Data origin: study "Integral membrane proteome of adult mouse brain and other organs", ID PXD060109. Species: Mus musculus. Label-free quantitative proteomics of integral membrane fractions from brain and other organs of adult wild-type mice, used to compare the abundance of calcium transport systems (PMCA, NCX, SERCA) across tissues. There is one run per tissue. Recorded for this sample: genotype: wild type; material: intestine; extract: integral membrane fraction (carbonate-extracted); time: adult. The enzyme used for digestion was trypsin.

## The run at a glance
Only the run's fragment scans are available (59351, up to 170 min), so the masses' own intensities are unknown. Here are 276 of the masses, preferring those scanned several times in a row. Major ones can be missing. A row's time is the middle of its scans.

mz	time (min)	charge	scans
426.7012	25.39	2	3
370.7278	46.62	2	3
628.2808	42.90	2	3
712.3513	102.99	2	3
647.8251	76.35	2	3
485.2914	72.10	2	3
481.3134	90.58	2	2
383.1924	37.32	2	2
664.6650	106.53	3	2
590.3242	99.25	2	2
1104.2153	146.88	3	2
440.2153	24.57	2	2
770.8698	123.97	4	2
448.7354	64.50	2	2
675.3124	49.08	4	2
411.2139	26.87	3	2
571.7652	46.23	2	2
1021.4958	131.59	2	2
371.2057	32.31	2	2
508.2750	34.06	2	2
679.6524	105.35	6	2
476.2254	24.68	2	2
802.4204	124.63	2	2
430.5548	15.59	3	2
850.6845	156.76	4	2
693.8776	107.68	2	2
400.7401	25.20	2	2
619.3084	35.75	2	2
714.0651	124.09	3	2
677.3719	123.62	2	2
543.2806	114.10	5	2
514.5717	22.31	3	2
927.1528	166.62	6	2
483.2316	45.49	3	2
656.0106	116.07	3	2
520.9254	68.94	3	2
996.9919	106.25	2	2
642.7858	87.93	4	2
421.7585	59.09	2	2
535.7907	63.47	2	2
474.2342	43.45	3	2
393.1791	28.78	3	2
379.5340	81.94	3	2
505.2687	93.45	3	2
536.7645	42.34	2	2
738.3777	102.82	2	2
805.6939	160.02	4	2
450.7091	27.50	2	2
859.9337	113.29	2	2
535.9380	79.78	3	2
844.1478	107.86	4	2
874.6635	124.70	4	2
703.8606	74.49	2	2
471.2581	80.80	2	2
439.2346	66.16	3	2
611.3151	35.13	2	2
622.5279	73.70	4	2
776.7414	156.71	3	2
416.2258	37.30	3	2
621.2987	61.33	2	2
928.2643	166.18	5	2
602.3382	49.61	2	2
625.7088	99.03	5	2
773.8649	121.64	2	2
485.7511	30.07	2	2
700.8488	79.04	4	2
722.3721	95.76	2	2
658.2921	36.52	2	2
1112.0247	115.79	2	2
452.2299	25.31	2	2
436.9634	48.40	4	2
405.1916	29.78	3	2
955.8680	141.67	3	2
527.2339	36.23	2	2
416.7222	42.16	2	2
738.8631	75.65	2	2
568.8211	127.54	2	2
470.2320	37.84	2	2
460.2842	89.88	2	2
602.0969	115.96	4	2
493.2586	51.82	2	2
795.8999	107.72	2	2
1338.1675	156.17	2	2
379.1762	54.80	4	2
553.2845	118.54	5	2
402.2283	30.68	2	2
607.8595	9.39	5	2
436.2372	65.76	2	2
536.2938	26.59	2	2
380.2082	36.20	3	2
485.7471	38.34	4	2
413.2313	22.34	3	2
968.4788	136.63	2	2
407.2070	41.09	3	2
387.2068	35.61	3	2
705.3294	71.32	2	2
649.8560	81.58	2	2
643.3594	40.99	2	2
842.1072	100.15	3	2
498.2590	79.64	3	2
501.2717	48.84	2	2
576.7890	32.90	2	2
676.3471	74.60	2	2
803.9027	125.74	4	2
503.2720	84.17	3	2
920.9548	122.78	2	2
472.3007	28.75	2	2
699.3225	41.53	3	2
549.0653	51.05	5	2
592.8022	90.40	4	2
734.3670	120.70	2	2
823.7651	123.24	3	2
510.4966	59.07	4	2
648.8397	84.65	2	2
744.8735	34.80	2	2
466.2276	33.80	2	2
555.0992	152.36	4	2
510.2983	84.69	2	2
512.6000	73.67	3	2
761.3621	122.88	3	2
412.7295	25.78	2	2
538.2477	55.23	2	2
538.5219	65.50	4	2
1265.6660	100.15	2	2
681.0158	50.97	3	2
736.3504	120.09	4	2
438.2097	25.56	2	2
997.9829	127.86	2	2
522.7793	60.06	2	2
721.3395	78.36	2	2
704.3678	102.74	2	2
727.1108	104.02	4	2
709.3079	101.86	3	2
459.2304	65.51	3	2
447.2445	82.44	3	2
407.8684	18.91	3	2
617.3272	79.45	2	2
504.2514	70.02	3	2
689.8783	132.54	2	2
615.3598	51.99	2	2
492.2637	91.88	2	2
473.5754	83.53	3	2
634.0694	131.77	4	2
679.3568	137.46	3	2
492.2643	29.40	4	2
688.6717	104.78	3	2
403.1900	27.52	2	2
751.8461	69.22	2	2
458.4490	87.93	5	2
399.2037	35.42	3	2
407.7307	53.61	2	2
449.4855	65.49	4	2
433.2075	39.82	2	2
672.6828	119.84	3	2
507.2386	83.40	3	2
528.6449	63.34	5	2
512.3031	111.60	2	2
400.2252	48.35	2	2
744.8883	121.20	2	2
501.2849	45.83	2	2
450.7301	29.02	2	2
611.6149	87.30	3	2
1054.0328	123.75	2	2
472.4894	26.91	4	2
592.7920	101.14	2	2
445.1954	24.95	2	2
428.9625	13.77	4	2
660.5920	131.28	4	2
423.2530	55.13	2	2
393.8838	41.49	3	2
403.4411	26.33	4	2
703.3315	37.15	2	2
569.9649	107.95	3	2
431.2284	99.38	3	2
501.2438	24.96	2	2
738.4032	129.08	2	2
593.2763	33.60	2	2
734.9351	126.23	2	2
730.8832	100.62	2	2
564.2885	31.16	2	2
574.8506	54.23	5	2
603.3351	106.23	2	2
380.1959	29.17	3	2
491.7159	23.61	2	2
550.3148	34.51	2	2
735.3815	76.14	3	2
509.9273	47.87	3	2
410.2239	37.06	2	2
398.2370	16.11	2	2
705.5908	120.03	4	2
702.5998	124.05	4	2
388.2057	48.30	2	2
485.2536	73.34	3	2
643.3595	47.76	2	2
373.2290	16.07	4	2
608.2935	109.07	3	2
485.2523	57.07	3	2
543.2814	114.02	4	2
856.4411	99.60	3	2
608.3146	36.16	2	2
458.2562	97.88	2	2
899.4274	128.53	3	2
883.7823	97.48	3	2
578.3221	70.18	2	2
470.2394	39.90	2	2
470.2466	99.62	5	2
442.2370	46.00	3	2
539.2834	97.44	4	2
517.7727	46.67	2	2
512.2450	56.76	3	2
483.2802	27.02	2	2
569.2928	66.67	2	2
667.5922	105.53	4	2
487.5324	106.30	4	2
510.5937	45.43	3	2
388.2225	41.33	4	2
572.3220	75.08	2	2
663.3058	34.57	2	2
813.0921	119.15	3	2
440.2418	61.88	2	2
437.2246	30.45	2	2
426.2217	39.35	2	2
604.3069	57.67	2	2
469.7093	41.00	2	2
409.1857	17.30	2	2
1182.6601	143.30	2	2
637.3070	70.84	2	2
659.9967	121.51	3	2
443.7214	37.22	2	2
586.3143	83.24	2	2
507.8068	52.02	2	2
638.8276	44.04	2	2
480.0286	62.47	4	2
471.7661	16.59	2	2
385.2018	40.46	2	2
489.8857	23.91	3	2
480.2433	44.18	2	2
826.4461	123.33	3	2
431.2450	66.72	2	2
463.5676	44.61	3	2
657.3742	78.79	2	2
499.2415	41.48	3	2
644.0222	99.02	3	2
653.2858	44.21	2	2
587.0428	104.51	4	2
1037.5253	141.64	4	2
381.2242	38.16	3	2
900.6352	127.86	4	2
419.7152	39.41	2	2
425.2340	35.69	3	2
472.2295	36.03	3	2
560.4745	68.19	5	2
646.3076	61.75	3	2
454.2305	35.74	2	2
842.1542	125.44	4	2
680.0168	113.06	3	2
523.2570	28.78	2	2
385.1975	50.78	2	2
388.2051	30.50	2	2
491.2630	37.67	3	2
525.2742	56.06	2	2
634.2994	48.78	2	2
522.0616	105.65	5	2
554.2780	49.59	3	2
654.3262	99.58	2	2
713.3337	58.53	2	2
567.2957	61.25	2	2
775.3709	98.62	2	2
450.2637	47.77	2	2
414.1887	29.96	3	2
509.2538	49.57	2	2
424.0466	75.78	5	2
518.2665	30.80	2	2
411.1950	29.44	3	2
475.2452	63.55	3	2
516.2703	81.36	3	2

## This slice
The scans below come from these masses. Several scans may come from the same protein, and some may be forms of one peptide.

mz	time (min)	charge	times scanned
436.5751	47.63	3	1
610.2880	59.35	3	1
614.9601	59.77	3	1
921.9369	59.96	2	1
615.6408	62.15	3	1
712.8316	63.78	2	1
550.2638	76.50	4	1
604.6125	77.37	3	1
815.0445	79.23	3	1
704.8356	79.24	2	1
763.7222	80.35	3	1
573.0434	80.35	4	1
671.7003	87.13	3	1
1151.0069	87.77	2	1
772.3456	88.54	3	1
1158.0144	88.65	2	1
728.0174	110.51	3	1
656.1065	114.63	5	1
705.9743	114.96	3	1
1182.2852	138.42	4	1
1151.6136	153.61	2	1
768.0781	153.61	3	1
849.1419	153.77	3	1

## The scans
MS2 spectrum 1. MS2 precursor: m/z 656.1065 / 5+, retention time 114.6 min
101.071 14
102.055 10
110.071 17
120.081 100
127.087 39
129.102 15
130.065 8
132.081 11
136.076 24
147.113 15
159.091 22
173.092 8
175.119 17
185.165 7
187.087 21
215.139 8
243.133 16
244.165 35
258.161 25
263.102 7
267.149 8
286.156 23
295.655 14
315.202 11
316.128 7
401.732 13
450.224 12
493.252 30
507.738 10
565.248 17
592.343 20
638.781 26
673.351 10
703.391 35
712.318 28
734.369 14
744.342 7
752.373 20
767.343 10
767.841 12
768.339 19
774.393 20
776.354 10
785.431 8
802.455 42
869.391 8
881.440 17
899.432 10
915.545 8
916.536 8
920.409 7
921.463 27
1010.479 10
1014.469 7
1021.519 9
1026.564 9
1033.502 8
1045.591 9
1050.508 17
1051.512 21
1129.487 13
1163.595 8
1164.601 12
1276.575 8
Peak labels: y1 (175.119), y5 (592.343), y6 (752.373), y7 (899.432), y7^2 (450.224), y8 (1014.469), y8^2 (507.738), y9 (1129.487), y9^2 (565.248), y10 (1276.575), y10^2 (638.781), y11^2 (712.318), y12^2 (776.354), b2 (286.156), b8 (920.409), b9 (1033.502), y6-H2O (734.369), y7-H2O (881.440), y12-H2O^2 (767.343), y12-NH3^2 (767.841), a2 (258.161), internal FD (263.102), internal WE (316.128), immonium Q (101.071), immonium E (102.055), immonium H (110.071), immonium F (120.081), immonium Y (136.076), immonium W (159.091), y12-NH3^2 M+1 (768.339)
Top hit: VWEAAPEHIKESYGQQFFDDFC(cam)STTKR (good, 90%)

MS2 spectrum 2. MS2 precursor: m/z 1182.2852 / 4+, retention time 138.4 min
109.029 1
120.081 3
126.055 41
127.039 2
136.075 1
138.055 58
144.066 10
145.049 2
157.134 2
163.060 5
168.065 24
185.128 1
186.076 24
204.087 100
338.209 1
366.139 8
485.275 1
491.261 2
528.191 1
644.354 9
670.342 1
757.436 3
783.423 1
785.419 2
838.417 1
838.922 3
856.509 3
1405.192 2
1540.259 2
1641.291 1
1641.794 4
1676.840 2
Peak labels: no assignments
Top hit: no reliable match

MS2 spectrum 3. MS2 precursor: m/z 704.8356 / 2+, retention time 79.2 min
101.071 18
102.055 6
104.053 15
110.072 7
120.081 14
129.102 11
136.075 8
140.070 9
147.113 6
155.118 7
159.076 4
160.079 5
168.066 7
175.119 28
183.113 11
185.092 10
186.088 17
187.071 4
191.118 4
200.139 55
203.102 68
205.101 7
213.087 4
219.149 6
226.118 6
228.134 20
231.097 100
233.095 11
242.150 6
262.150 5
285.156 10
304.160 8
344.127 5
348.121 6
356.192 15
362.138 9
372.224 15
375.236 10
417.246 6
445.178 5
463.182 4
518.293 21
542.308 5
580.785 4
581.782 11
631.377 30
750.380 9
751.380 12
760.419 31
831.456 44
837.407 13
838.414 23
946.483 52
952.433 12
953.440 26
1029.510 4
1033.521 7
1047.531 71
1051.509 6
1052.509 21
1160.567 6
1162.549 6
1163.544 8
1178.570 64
Peak labels: y1 (175.119), y2 (304.160), y3 (417.246), y4 (518.293), y5 (631.377), y6 (760.419), y7 (831.456), y8 (946.483), y9 (1047.531), y10 (1178.570), b2 (231.097), b3 (362.138), b4 (463.182), y9-H2O (1029.510), y10-H2O (1160.567), y10-H2O^2 (580.785), b2-H2O (213.087), b3-H2O (344.127), b4-H2O (445.178), a2 (203.102), internal DA-CO (159.076), internal DA (187.071), internal MT-CO (205.101), internal MT (233.095), internal MTD (348.121), immonium E (102.055), immonium M (104.053)
Top hit: TEMTDAELTIER (firm, 99%)
Probable second peptide in the scan: NIQVDSPYDISR, 2+, precursor 703.85. Ions: b2 (228.134), y2 (262.150), b3 (356.192), y3 (375.236), y6 (750.380), y7 (837.407), y8 (952.433), y9 (1051.509)

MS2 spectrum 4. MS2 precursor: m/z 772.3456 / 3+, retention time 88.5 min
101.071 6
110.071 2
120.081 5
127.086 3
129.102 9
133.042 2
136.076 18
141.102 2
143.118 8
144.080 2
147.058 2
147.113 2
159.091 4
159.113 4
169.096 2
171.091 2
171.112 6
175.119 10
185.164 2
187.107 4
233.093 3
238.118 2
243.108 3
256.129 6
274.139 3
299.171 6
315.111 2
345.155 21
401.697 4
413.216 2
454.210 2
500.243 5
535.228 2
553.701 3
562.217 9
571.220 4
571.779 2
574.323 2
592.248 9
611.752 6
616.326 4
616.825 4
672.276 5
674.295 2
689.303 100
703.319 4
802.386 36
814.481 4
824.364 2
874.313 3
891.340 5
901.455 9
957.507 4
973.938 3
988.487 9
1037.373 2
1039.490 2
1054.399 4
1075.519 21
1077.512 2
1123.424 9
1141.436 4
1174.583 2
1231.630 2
Peak labels: y1 (175.119), y4 (535.228), y5 (592.248), y6 (689.303), y6^2 (345.155), y7 (802.386), y7^2 (401.697), y8 (901.455), y9 (988.487), y10 (1075.519), y11 (1174.583), b2 (171.112), b3 (299.171), b4 (413.216), b5 (500.243), b8 (891.340), b9 (1054.399), b10 (1141.436), y6-NH3 (672.276), b8-NH3 (874.313), b9-NH3 (1037.373), b10-H2O (1123.424), a2 (143.118), internal SV-CO (159.113), internal SV-H2O (169.096), internal SV (187.107), internal QN (243.108), internal SVS-H2O (256.129), internal SVS (274.139), internal PGC(cam) (315.111), immonium Q (101.071), immonium C(cam) (133.042), immonium Y (136.076)
Top hit: AVQNSC(cam)GC(pam)YSVSSVLPGC(cam)AER (fair, 75%)

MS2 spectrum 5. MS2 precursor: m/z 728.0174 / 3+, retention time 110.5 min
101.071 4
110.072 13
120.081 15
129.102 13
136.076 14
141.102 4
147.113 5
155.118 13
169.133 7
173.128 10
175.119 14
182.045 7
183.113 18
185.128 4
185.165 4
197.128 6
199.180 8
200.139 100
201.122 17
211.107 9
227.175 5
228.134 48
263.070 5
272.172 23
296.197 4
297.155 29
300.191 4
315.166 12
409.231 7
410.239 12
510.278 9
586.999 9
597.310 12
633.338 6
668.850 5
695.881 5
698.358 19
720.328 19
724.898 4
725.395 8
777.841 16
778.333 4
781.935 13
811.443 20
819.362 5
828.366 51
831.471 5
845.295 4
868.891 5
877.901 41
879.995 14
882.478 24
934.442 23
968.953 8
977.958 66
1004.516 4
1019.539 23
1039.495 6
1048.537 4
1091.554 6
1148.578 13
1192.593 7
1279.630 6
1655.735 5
Peak labels: y1 (175.119), y2 (272.172), y3 (409.231), y4 (510.278), y5 (597.310), y6 (698.358), y7 (811.443), y8 (882.478), y9 (1019.539), y10 (1148.578), y11 (1279.630), y12^2 (720.328), y13^2 (777.841), y14 (1655.735), y14^2 (828.366), y15^2 (877.901), y16^2 (934.442), y17^2 (977.958), b2 (228.134), b3 (315.166), y14-H2O^2 (819.362), y15-H2O^2 (868.891), y17-H2O^2 (968.953), b2-NH3 (211.107), b3-H2O (297.155), b4-H2O (410.239), a2 (200.139), internal LS-CO (173.128), internal LS-H2O (183.113), internal AL (185.128), internal LS (201.122), internal SLV (300.191), immonium H (110.072)
Top hit: NLSLVTDC(cam)MEHALTSTHPR (firm, 99%)

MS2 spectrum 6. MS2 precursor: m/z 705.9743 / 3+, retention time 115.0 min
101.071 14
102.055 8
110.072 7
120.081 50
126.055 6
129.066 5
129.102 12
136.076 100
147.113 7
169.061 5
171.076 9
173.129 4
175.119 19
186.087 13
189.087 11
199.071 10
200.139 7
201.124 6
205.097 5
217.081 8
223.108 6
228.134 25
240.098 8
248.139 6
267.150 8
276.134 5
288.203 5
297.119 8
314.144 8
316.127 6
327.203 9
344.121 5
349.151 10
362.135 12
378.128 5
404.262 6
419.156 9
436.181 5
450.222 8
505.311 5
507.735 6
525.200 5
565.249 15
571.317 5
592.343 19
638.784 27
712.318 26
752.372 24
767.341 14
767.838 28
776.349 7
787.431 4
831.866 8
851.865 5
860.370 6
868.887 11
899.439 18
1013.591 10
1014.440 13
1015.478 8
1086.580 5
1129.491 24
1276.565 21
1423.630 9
Relative to scan 1, this peptide measures about 1160.60 Da lighter. The peaks in common include scan 1's y7^2, y8^2, y9, y9^2, y10, y10^2, y11^2 and y12^2.
Peak labels: y1 (175.119), y3 (404.262), y4 (505.311), y5 (592.343), y6 (752.372), y7 (899.439), y7^2 (450.222), y8^2 (507.735), y9 (1129.491), y9^2 (565.249), y10 (1276.565), y10^2 (638.784), y11 (1423.630), y11^2 (712.318), y12^2 (776.349), y14^2 (868.887), b2 (217.081), y12-H2O^2 (767.341), y12-NH3^2 (767.838), y13-NH3^2 (831.866), y14-NH3^2 (860.370), b2-H2O (199.071), b3-H2O (362.135), b4-H2O (419.156), a1 (102.055), a2 (189.087), internal GQ (186.087), internal QF-CO (248.139), internal QF (276.134), internal GQQ (314.144), internal YGQ (349.151), internal FDD (378.128), internal SYGQ (436.181), internal FFDD (525.200), immonium Q (101.071), immonium F (120.081), immonium Y (136.076)
Top hit: ESYGQQFFDDFC(cam)STTKR (firm, 99%)

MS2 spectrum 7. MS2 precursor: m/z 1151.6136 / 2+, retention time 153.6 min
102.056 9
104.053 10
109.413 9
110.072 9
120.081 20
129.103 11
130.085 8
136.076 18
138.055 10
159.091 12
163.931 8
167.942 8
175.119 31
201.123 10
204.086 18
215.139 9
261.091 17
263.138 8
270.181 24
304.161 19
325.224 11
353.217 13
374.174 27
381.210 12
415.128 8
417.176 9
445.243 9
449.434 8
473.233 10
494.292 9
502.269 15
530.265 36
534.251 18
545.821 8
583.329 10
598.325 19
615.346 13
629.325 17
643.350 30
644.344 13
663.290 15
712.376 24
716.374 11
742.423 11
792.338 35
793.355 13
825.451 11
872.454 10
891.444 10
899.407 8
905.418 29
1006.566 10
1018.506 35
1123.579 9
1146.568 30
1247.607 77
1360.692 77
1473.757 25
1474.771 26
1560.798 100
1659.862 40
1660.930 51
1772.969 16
Peak labels: y1 (175.119), y2 (304.161), y4 (534.251), y5 (663.290), y6 (792.338), y7 (905.418), y8 (1018.506), y9 (1146.568), y10 (1247.607), y11 (1360.692), y12 (1473.757), y13 (1560.798), y14 (1659.862), y15 (1772.969), b3 (270.181), b5 (530.265), b6 (643.350), b7 (742.423), a5 (502.269), internal SL (201.123), internal LT (215.139), internal ME (261.091), internal MEL (374.174), internal GVME (417.176), immonium E (102.056), immonium M (104.053), y12 M+1 (1474.771)
Top hit: LGVMELVSLLTQIIEETEER (firm, 99%)

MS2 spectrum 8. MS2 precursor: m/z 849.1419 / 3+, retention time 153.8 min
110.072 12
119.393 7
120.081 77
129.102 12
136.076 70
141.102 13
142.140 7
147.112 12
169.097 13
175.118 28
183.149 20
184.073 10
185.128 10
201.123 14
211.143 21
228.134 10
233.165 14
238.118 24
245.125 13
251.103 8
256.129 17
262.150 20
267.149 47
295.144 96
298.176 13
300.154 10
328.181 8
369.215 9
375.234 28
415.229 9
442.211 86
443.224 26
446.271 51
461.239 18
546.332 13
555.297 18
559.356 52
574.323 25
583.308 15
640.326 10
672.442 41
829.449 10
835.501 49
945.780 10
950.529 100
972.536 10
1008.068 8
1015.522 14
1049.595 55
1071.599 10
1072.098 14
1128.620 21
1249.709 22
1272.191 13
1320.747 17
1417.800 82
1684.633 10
Peak labels: y1 (175.118), y2 (262.150), y3 (375.234), y4 (446.271), y5 (559.356), y6 (672.442), y7 (835.501), y8 (950.529), y9 (1049.595), y11 (1249.709), y12 (1320.747), y13 (1417.800), b2 (295.144), b3 (442.211), b4 (555.297), b8 (1015.522), y2-NH3 (245.125), a2 (267.149), internal PA-CO (141.102), internal PA (169.097), internal IP-CO (183.149), internal LA (185.128), internal LS (201.123), internal IP (211.143), internal PAS-H2O (238.118), internal SY (251.103), internal PAS (256.129), internal PLS (298.176), internal LPAS (369.215), internal PLSY (461.239), internal PLSYL (574.323), internal PASLVD (583.308), immonium F (120.081), immonium Y (136.076)
Top hit: FFFIPLSYLPASLVDYLLAISR (firm, 99%)

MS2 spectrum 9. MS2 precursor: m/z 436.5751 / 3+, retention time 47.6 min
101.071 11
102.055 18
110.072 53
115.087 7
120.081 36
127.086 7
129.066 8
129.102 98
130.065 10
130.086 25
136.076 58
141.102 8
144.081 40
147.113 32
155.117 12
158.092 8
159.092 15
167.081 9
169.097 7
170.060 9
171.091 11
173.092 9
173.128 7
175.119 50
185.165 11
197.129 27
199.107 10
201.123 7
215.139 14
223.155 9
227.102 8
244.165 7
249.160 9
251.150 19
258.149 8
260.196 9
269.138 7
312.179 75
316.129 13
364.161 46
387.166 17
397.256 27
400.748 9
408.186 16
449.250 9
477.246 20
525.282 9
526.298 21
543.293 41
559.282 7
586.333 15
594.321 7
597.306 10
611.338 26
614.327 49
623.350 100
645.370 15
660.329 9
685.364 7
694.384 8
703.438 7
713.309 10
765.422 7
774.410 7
Peak labels: y1 (147.113), y2 (260.196), y3 (397.256), y4 (526.298), y5 (623.350), y5^2 (312.179), y6 (694.384), y7 (765.422), b4 (543.293), b5 (614.327), b6 (685.364), y1-H2O (129.102), y1-NH3 (130.086), b4-H2O (525.282), b5-NH3 (597.306), a5 (586.333), internal PEH (364.161), internal WEA (387.166), internal PEHI (477.246), immonium E (102.055), immonium H (110.072), immonium W (159.092)
Top hit: KVWEAAPEHIK (firm, 99%)

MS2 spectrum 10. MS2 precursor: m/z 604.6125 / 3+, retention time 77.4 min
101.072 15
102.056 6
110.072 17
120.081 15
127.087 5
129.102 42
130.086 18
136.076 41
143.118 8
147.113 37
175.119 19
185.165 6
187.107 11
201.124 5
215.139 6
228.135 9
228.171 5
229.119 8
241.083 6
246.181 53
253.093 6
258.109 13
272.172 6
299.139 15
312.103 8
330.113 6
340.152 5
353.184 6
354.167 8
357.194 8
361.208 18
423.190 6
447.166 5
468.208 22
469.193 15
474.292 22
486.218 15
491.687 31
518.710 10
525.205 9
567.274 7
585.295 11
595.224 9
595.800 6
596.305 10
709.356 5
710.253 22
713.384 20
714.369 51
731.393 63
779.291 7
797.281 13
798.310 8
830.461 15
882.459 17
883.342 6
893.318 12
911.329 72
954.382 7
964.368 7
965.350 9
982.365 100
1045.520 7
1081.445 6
Peak labels: y1 (147.113), y2 (246.181), y3 (361.208), y4 (474.292), y6 (731.393), y7 (830.461), b3 (330.113), b5 (595.224), b6 (710.253), b7 (797.281), b8 (911.329), b9 (982.365), b9^2 (491.687), b10 (1081.445), y1-H2O (129.102), y1-NH3 (130.086), y2-H2O (228.171), y6-H2O (713.384), y6-NH3 (714.369), y6-H2O^2 (357.194), b3-H2O (312.103), b8-H2O (893.318), b8-H2O^2 (447.166), internal SV (187.107), internal LD-CO (201.124), internal VQ (228.135), internal LD (229.119), internal HD (253.093), internal QE (258.109), internal QELD (486.218), immonium Q (101.072), immonium E (102.056), immonium H (110.072)
Top hit: C(pyrocam)SVQHDSNAVQELDVK (fair, 70%)

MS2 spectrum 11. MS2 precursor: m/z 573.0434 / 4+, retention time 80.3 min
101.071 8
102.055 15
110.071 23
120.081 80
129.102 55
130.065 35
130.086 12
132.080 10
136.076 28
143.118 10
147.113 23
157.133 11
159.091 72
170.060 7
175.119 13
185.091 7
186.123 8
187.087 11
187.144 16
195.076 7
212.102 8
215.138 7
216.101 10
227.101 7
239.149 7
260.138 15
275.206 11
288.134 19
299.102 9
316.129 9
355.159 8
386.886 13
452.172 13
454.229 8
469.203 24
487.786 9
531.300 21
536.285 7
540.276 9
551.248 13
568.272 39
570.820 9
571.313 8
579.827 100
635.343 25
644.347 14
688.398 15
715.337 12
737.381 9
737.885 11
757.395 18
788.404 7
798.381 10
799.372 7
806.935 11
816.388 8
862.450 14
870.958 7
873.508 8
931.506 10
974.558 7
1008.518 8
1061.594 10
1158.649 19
Peak labels: y1 (147.113), y2 (275.206), y6 (688.398), y8 (873.508), y9 (974.558), y9^2 (487.786), y10 (1061.594), y10^2 (531.300), y11 (1158.649), y11^2 (579.827), y11^3 (386.886), y12^2 (644.347), y13^2 (737.381), b2 (212.102), b5 (469.203), b6 (568.272), b7 (715.337), b8 (816.388), y1-H2O (129.102), y1-NH3 (130.086), y11-H2O^2 (570.820), y11-NH3^2 (571.313), y12-H2O^2 (635.343), b2-NH3 (195.076), b5-NH3 (452.172), b6-NH3 (551.248), b8-H2O (798.381), a6 (540.276), internal PS (185.091), internal GK (186.123), internal PE (227.101), internal TW-CO (260.138), internal TW (288.134), internal WE (316.129), internal PEGA (355.159), internal PEGAV (454.229), immonium Q (101.071), immonium E (102.055), immonium F (120.081), immonium W (159.091), y13^2 M+1 (737.885)
Top hit: NPEGAVFTWEPSTGKDAVQKK (firm, 99%)

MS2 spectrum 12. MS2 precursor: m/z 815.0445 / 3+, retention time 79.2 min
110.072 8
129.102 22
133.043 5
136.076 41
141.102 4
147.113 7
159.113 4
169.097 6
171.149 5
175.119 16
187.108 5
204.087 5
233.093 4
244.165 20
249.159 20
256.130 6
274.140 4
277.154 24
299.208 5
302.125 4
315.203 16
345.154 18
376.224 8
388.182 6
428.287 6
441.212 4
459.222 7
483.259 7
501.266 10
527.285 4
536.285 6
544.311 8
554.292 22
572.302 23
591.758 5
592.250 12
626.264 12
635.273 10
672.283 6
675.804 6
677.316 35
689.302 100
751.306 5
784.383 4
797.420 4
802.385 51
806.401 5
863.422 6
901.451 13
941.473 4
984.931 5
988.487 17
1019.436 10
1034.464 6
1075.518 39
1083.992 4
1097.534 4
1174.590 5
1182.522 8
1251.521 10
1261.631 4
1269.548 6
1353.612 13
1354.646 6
Peak labels: y1 (175.119), y5 (592.250), y6 (689.302), y6^2 (345.154), y8 (901.451), y9 (988.487), y10 (1075.518), y11 (1174.590), y12 (1261.631), b3 (299.208), b7 (802.385), b9 (1019.436), b10 (1182.522), b10^2 (591.758), b11 (1269.548), b11^2 (635.273), y6-NH3 (672.283), b3-H2O^2 (141.102), b7-H2O (784.383), b11-H2O (1251.521), b11-H2O^2 (626.264), b12-H2O^2 (675.804), internal SV-CO (159.113), internal SV-H2O (169.097), internal SV (187.108), internal SVS-H2O (256.130), internal SVS (274.140), immonium C(cam) (133.043), immonium Y (136.076)
Top hit: KAVQNSC(pam)GC(cam)YSVSSVLPGC(cam)AER (fair, 70%)

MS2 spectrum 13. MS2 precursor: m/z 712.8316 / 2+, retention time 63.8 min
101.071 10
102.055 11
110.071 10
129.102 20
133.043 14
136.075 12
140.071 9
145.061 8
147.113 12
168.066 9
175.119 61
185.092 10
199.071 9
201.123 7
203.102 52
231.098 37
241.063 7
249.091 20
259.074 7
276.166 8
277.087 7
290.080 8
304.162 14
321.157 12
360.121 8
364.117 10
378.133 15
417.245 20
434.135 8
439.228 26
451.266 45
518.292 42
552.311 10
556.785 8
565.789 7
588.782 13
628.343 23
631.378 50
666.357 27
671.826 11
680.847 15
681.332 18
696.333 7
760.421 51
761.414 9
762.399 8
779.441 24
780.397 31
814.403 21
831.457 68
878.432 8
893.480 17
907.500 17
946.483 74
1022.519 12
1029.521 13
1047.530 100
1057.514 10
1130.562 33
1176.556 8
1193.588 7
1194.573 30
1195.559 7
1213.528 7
Relative to scan 3, the neutral mass is about 15.99 Da heavier. Recurring here: that scan's y2, y3, y4, y5, y6, y7, y8 and y9. Moved by the same mass: scan 3's b3 to 378.133, y10 to 1194.573.
Peak labels: y1 (175.119), y2 (304.162), y3 (417.245), y4 (518.292), y5 (631.378), y6 (760.421), y7 (831.457), y8 (946.483), y9 (1047.530), y10 (1194.573), b2 (231.098), b3 (378.133), y9-H2O (1029.521), y10-CH4SO (1130.562), y10-H2O (1176.556), y10-H2O^2 (588.782), b3-H2O (360.121), a2 (203.102), internal M(ox)T (249.091), internal EM(ox)-H2O (259.074), internal EM(ox) (277.087), internal M(ox)TD (364.117), immonium E (102.055)
Top hit: TEM(ox)TDAELTIER (firm, 99%)

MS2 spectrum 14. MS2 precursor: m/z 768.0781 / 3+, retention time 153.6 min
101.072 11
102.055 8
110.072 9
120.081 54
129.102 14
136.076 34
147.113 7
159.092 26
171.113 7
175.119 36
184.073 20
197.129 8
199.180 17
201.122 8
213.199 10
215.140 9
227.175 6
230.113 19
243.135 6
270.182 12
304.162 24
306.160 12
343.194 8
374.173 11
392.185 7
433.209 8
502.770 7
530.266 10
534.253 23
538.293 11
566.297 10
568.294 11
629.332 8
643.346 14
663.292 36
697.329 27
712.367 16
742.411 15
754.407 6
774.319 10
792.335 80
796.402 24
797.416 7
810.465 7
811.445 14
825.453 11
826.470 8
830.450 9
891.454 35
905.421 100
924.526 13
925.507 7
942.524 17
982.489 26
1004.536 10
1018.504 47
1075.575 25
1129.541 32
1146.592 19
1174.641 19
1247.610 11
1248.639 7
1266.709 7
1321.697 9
The same neutral mass as scan 7, in a different charge state and at about the same time. Recurring here: that scan's y1, y2, y4, y5, y6, y7, y8 and y10.
Peak labels: y1 (175.119), y2 (304.162), y3 (433.209), y4 (534.253), y5 (663.292), y6 (792.335), y7 (905.421), y8 (1018.504), y10 (1247.610), y14^2 (830.450), b2 (171.113), b3 (270.182), b5 (530.266), b6 (643.346), b7 (742.411), b9 (942.524), y6-H2O (774.319), y9-NH3 (1129.541), b8-H2O (811.445), b9-H2O (924.526), b12-H2O (1266.709), internal LT-H2O (197.129), internal LL-CO (199.180), internal SL (201.122), internal LT (215.140), internal LL (227.175), internal TQ (230.113), internal EL (243.135), internal MEL (374.173), immonium Q (101.072), immonium E (102.055)
Top hit: LGVMELVSLLTQIIEETEER (firm, 99%)

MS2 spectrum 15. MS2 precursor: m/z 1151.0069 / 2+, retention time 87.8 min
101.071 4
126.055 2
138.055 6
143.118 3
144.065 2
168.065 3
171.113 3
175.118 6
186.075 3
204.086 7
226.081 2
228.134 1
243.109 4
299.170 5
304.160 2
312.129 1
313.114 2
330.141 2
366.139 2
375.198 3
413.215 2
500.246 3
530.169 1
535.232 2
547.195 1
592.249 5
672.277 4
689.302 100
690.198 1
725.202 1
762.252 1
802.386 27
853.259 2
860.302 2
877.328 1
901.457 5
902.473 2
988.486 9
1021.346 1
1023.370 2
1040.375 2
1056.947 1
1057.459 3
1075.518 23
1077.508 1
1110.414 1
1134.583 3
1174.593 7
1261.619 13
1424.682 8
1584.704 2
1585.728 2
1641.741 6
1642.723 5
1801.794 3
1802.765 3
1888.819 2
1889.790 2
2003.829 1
Peak labels: y1 (175.118), y2 (304.160), y3 (375.198), y4 (535.232), y5 (592.249), y6 (689.302), y7 (802.386), y8 (901.457), y9 (988.486), y10 (1075.518), y11 (1174.593), y12 (1261.619), y13 (1424.682), y14 (1584.704), y15 (1641.741), b2 (171.113), b3 (299.170), b4 (413.215), b5 (500.246), b8 (877.328), y6-NH3 (672.277), y19-H2O^2 (1056.947), b8-NH3 (860.302), b9-NH3 (1023.370), a2 (143.118), internal VQ (228.134), internal QN (243.109), internal QNS-H2O (312.129), internal QNS (330.141), immonium Q (101.071)
Top hit: AVQNSC(cam)GC(cam)YSVSSVLPGC(cam)AER (firm, 99%)

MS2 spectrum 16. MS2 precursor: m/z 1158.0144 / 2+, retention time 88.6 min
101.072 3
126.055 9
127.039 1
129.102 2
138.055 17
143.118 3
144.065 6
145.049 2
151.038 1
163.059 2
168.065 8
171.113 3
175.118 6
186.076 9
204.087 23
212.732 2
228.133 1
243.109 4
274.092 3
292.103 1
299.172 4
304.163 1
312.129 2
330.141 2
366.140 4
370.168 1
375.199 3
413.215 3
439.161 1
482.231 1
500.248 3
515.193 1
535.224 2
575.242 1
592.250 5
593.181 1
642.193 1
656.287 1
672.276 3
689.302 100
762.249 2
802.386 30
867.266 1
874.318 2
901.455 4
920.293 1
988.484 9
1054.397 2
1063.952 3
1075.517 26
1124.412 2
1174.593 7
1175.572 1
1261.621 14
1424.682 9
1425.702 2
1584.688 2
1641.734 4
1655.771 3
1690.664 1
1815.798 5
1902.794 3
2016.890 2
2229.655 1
Against scan 15, this peptide measures about 14.01 Da heavier. The peaks in common include that scan's y7, y8, y9, y10, y11, y12, y13 and y15.
Peak labels: y1 (175.118), y2 (304.163), y3 (375.199), y4 (535.224), y5 (592.250), y6 (689.302), y7 (802.386), y8 (901.455), y9 (988.484), y10 (1075.517), y11 (1174.593), y12 (1261.621), y13 (1424.682), y15 (1641.734), y16 (1815.798), y17 (1902.794), b2 (171.113), b3 (299.172), b4 (413.215), b5 (500.248), b9 (1054.397), y6-NH3 (672.276), y19-H2O^2 (1063.952), b5-H2O (482.231), b6-H2O (656.287), b8-NH3 (874.318), b10-NH3 (1124.412), a2 (143.118), internal VQ (228.133), internal QN (243.109), internal QNS-H2O (312.129), internal QNS (330.141), internal PGC(cam)AE (515.193), immonium Q (101.072)
Top hit: AVQNSC(pam)GC(cam)YSVSSVLPGC(cam)AER (good, 90%)

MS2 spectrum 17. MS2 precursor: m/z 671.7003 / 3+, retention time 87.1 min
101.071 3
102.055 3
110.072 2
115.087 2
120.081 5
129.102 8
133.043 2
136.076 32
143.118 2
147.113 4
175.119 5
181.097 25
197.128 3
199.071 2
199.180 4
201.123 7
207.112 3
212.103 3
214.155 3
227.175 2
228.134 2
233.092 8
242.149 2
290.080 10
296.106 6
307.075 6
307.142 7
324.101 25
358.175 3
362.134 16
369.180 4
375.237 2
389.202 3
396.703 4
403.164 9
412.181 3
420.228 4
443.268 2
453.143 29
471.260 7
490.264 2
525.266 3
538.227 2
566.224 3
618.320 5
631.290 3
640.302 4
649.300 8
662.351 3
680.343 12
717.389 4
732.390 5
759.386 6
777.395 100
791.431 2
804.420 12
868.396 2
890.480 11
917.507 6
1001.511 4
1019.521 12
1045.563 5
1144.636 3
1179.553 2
Peak labels: no assignments
Top hit: unassigned
Part of the spectrum fits: GNKEPNPMVQLSVQDVTR, 3+, precursor 671.35. Ions: y1 (175.119), y3 (375.237), y4 (490.264), y5 (618.320), b6 (640.302), y6 (717.389), y7 (804.420), b8 (868.396), y8 (917.507), y9 (1045.563), y10 (1144.636)

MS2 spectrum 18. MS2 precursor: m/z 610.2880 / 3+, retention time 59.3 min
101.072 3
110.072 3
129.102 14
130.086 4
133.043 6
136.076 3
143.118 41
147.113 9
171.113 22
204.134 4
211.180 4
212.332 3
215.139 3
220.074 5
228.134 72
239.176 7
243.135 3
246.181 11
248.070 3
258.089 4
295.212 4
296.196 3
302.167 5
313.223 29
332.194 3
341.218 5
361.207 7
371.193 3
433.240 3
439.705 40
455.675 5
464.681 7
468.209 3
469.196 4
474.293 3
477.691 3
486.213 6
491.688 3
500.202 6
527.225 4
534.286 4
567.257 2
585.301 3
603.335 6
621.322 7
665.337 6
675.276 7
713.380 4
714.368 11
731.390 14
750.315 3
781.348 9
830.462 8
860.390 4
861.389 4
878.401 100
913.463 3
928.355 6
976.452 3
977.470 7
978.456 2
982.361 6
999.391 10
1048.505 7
Peak labels: y1 (147.113), y2 (246.181), y3 (361.207), y4 (474.293), y5 (603.335), y5^2 (302.167), y6 (731.390), y7 (830.462), b2 (248.070), b8 (928.355), b8^2 (464.681), b9 (999.391), b9^2 (500.202), y1-H2O (129.102), y1-NH3 (130.086), y6-H2O (713.380), y6-NH3 (714.368), b8-H2O^2 (455.675), b9-NH3 (982.361), b9-NH3^2 (491.688), a1 (133.043), a2 (220.074), internal QEL (371.193), immonium Q (101.072), immonium H (110.072)
Top hit: C(cam)SVQHDSNAVQELDVK (firm, 99%)

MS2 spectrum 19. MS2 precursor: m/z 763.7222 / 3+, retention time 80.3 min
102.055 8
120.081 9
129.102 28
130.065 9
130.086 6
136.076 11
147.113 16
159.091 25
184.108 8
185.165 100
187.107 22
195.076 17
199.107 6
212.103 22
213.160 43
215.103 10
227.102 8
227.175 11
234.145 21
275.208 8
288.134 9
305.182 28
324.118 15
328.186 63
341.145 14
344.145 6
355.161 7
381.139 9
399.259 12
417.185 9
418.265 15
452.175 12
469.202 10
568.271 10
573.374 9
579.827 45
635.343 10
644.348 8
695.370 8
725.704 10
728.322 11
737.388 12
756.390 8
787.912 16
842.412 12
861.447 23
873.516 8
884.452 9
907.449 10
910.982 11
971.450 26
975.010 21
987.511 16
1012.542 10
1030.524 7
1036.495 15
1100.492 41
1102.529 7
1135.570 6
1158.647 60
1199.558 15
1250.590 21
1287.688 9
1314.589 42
Same neutral mass as scan 11, at another charge and at about the same time. The peaks in common include that scan's b6, y1, y2, y8, y11, y11^2, y12^2 and y13^2.
Peak labels: y1 (147.113), y2 (275.208), y5 (573.374), y8 (873.516), y11 (1158.647), y11^2 (579.827), y12 (1287.688), y12^2 (644.348), y13^2 (737.388), y14^2 (787.912), y15^2 (861.447), y16^2 (910.982), y18^2 (975.010), y20^3 (725.704), b2 (212.103), b3 (341.145), b5 (469.202), b6 (568.271), y1-H2O (129.102), y1-NH3 (130.086), y12-H2O^2 (635.343), y19-H2O^2 (1030.524), b2-NH3 (195.076), b3-NH3 (324.118), b4-NH3 (381.139), b5-NH3 (452.175), a2 (184.108), internal PEGA (355.161), immonium E (102.055), immonium F (120.081), immonium W (159.091)
Top hit: NPEGAVFTWEPSTGKDAVQKK (firm, 99%)
Probable second peptide in the scan: LVDVEEM(ox)NYLASK, 2+, precursor 763.87. Ions: b2 (213.160), y2 (234.145), y3 (305.182), b3 (328.186), y4 (418.265), y6 (695.370), y7 (842.412), y8 (971.450), y9 (1100.492), y10 (1199.558), y11 (1314.589)

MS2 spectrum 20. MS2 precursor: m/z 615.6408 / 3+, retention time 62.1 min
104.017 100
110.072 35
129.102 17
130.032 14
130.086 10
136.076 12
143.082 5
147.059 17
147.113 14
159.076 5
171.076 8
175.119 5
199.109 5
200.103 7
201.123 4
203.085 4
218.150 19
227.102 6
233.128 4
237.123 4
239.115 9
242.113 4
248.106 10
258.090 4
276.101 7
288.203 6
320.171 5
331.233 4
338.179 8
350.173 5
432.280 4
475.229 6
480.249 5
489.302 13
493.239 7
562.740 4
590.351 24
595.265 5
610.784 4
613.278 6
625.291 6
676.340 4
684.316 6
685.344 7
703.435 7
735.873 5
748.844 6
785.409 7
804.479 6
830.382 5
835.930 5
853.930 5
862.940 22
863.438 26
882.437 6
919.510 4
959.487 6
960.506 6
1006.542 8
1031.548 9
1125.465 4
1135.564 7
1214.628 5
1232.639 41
Peak labels: y1 (147.113), y2 (218.150), y3 (331.233), y4 (432.280), y5 (489.302), y6 (590.351), y7 (703.435), y8 (804.479), y9 (919.510), y10 (1006.542), y12 (1232.639), y13^2 (685.344), y14^2 (735.873), y15^2 (785.409), y16^2 (835.930), b2 (276.101), b5 (613.278), y1-H2O (129.102), y1-NH3 (130.086), y2-NH3 (201.123), y12-H2O (1214.628), y13-H2O^2 (676.340), b2-H2O (258.090), b5-H2O (595.265), b10-H2O^2 (562.740), b14-H2O^2 (748.844), a1 (147.059), a2 (248.106), internal TG (159.076), internal PE-CO (199.109), internal PE (227.102), internal TH (239.115), internal VTH-H2O (320.171), internal VTH (338.179), immonium H (110.072)
Top hit: C(pam)TVTHPESDTLTGTIAK (good, 90%)

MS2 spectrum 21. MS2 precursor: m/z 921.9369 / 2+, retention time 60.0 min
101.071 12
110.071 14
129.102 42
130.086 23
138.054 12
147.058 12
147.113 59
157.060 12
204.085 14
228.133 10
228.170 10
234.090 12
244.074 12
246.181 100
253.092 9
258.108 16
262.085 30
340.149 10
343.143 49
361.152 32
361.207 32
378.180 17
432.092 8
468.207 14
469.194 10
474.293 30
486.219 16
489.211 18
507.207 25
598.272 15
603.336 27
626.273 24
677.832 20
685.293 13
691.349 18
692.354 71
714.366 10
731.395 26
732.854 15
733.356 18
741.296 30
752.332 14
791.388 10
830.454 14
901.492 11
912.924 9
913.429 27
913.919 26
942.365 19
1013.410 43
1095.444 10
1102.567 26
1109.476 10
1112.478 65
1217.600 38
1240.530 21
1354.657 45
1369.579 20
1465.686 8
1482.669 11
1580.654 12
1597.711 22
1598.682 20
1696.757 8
Relative to scan 18, the neutral mass is about 14.02 Da heavier. Recurring here: that scan's y1, y2, y3, y4, y5, y6 and y7. Shifted by that mass, divided by the ion's charge: that scan's b2 to 262.085, b8 to 942.365, b9 to 1013.410, b9^2 to 507.207.
Peak labels: y1 (147.113), y2 (246.181), y3 (361.207), y4 (474.293), y5 (603.336), y6 (731.395), y7 (830.454), y8 (901.492), y10 (1102.567), y11 (1217.600), y12 (1354.657), y12^2 (677.832), y14^2 (791.388), b2 (262.085), b3 (361.152), b4 (489.211), b5 (626.273), b6 (741.296), b8 (942.365), b9 (1013.410), b9^2 (507.207), b10 (1112.478), b11 (1240.530), b12 (1369.579), b12^2 (685.293), b13 (1482.669), b15 (1696.757), y1-H2O (129.102), y1-NH3 (130.086), y2-H2O (228.170), y6-NH3 (714.366), y13-NH3 (1465.686), y13-H2O^2 (732.854), y13-NH3^2 (733.356), b2-H2O (244.074), b3-H2O (343.143), b10-NH3 (1095.444), b14-NH3 (1580.654), a1 (147.058), a2 (234.090), a5 (598.272), precursor-H2O^2 (912.924), precursor-NH3^2 (913.429), internal VQ (228.133), internal HD (253.092), internal QE (258.108), internal QELD (486.219), immonium Q (101.071), immonium H (110.071)
Top hit: C(pam)SVQHDSNAVQELDVK (fair, 75%)

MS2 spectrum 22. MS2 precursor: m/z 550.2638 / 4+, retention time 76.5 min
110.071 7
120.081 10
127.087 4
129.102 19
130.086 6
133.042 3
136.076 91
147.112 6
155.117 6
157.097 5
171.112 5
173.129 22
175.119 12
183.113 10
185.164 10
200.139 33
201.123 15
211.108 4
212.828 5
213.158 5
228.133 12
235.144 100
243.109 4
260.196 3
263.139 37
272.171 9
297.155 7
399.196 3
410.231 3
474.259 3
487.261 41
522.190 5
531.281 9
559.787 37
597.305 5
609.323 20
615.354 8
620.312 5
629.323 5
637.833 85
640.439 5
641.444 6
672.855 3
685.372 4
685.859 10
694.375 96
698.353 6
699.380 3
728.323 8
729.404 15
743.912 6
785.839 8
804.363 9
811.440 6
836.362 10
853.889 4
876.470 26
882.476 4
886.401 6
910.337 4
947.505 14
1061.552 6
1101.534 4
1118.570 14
Against scan 5, this peptide measures about 16.00 Da heavier. Shared peaks include that scan's b2, y1, y2, y5, y6, y7 and y8. Moved by the same mass, divided by the ion's charge: scan 5's y12^2 to 728.323, y13^2 to 785.839, y14^2 to 836.362.
Peak labels: y1 (175.119), y2 (272.171), y5 (597.305), y6 (698.353), y7 (811.440), y8 (882.476), y12^2 (728.323), y13^2 (785.839), y14^2 (836.362), b2 (228.133), y14-CH4SO^2 (804.363), b2-NH3 (211.108), b3-H2O (297.155), b8-NH3 (886.401), a2 (200.139), immonium H (110.071), immonium C(cam) (133.042)
Top hit: NLSLVTDC(cam)M(ox)EHALTSTHPR (good, 90%)
Probable second peptide in the scan: YVIGVGNAFNKPQSR, 3+, precursor 550.63. Ions: b2 (263.139), y4 (487.261), y5 (615.354), y7 (876.470), y8 (947.505), y10 (1118.570)

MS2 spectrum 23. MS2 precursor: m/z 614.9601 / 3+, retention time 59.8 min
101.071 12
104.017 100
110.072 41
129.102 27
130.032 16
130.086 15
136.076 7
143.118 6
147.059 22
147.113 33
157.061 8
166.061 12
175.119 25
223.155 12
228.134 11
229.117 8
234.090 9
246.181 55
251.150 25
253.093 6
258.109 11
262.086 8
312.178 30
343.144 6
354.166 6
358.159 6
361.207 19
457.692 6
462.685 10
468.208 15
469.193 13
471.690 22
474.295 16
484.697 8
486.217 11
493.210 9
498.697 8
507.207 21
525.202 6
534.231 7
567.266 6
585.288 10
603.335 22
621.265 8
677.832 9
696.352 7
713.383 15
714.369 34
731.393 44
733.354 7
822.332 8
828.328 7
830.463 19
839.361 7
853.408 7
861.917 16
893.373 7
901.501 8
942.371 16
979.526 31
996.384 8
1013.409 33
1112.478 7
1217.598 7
Compared with scan 18, this peptide measures about 14.02 Da heavier. Recurring here: scan 18's y1, y2, y3, y4, y5, y6 and y7. Moved by the same mass, divided by the ion's charge: that scan's b2 to 262.086, b8 to 942.371, b8^2 to 471.690, b9 to 1013.409, b9^2 to 507.207.
Peak labels: y1 (147.113), y2 (246.181), y3 (361.207), y4 (474.295), y5 (603.335), y6 (731.393), y7 (830.463), y8 (901.501), y11 (1217.598), y12^2 (677.832), b2 (262.086), b7 (828.328), b8 (942.371), b8^2 (471.690), b9 (1013.409), b9^2 (507.207), b10 (1112.478), y1-H2O (129.102), y1-NH3 (130.086), y6-H2O (713.383), y6-NH3 (714.369), y13-NH3^2 (733.354), b3-H2O (343.144), b8-H2O^2 (462.685), b9-NH3 (996.384), b9-NH3^2 (498.697), a1 (147.059), a2 (234.090), internal VQ (228.134), internal LD (229.117), internal HD (253.093), internal QE (258.109), internal ELD (358.159), internal QELD (486.217), immonium Q (101.071), immonium H (110.072)
Top hit: C(pam)SVQHDSNAVQELDVK (fair, 75%)

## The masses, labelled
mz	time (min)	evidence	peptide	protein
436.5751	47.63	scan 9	KVWEAAPEHIK	Hsd17b6
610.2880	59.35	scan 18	C(cam)SVQHDSNAVQELDVK	Ig-like domain-containing protein (Q9DCD9)
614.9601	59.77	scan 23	C(pam)SVQHDSNAVQELDVK (uncertain)	Ig-like domain-containing protein (Q9DCD9), if the peptide is right
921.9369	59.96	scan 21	C(pam)SVQHDSNAVQELDVK (uncertain)	Ig-like domain-containing protein (Q9DCD9), if the peptide is right
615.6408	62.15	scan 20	C(pam)TVTHPESDTLTGTIAK	Ig-like domain-containing protein (Q9DCD9)
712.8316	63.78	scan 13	TEM(ox)TDAELTIER	Hsd17b6
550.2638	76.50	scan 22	NLSLVTDC(cam)M(ox)EHALTSTHPR	Hsd17b6
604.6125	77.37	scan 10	C(pyrocam)SVQHDSNAVQELDVK (uncertain)	Ig-like domain-containing protein (Q9DCD9), if the peptide is right
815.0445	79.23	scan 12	KAVQNSC(pam)GC(cam)YSVSSVLPGC(cam)AER (uncertain)	Ig-like domain-containing protein (Q9DCD9), if the peptide is right
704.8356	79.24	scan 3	TEMTDAELTIER	Hsd17b6
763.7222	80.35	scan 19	NPEGAVFTWEPSTGKDAVQKK	Ig-like domain-containing protein (Q9DCD9)
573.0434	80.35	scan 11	NPEGAVFTWEPSTGKDAVQKK	Ig-like domain-containing protein (Q9DCD9)
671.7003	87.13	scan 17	unknown	-
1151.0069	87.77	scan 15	AVQNSC(cam)GC(cam)YSVSSVLPGC(cam)AER	Ig-like domain-containing protein (Q9DCD9)
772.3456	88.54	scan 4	AVQNSC(cam)GC(pam)YSVSSVLPGC(cam)AER (uncertain)	Ig-like domain-containing protein (Q9DCD9), if the peptide is right
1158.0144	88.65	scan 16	AVQNSC(pam)GC(cam)YSVSSVLPGC(cam)AER	Ig-like domain-containing protein (Q9DCD9)
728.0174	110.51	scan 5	NLSLVTDC(cam)MEHALTSTHPR	Hsd17b6
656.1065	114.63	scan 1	VWEAAPEHIKESYGQQFFDDFC(cam)STTKR	Hsd17b6
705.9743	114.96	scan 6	ESYGQQFFDDFC(cam)STTKR	Hsd17b6
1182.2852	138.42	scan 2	unknown	-
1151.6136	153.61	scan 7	LGVMELVSLLTQIIEETEER	Eppk1
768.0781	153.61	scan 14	LGVMELVSLLTQIIEETEER	Eppk1
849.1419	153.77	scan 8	FFFIPLSYLPASLVDYLLAISR	Hsd17b6

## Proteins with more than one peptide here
- Scans 1, 3, 5, 6, 8, 9, 13 and 22: 6 peptides of 17-beta-hydroxysteroid dehydrogenase type 6 (Hsd17b6, Q9R092). These scans cover residues 211-222, 225-252, 260-278 and 289-310 of its 317 residues.
- Scans 11, 15, 16, 18, 19 and 20: 4 peptides of Ig-like domain-containing protein (Q9DCD9). These scans cover residues 166-181, 227-268 and 277-293 of its 426 residues. Scans 4, 10, 12, 21 and 23 may belong here too.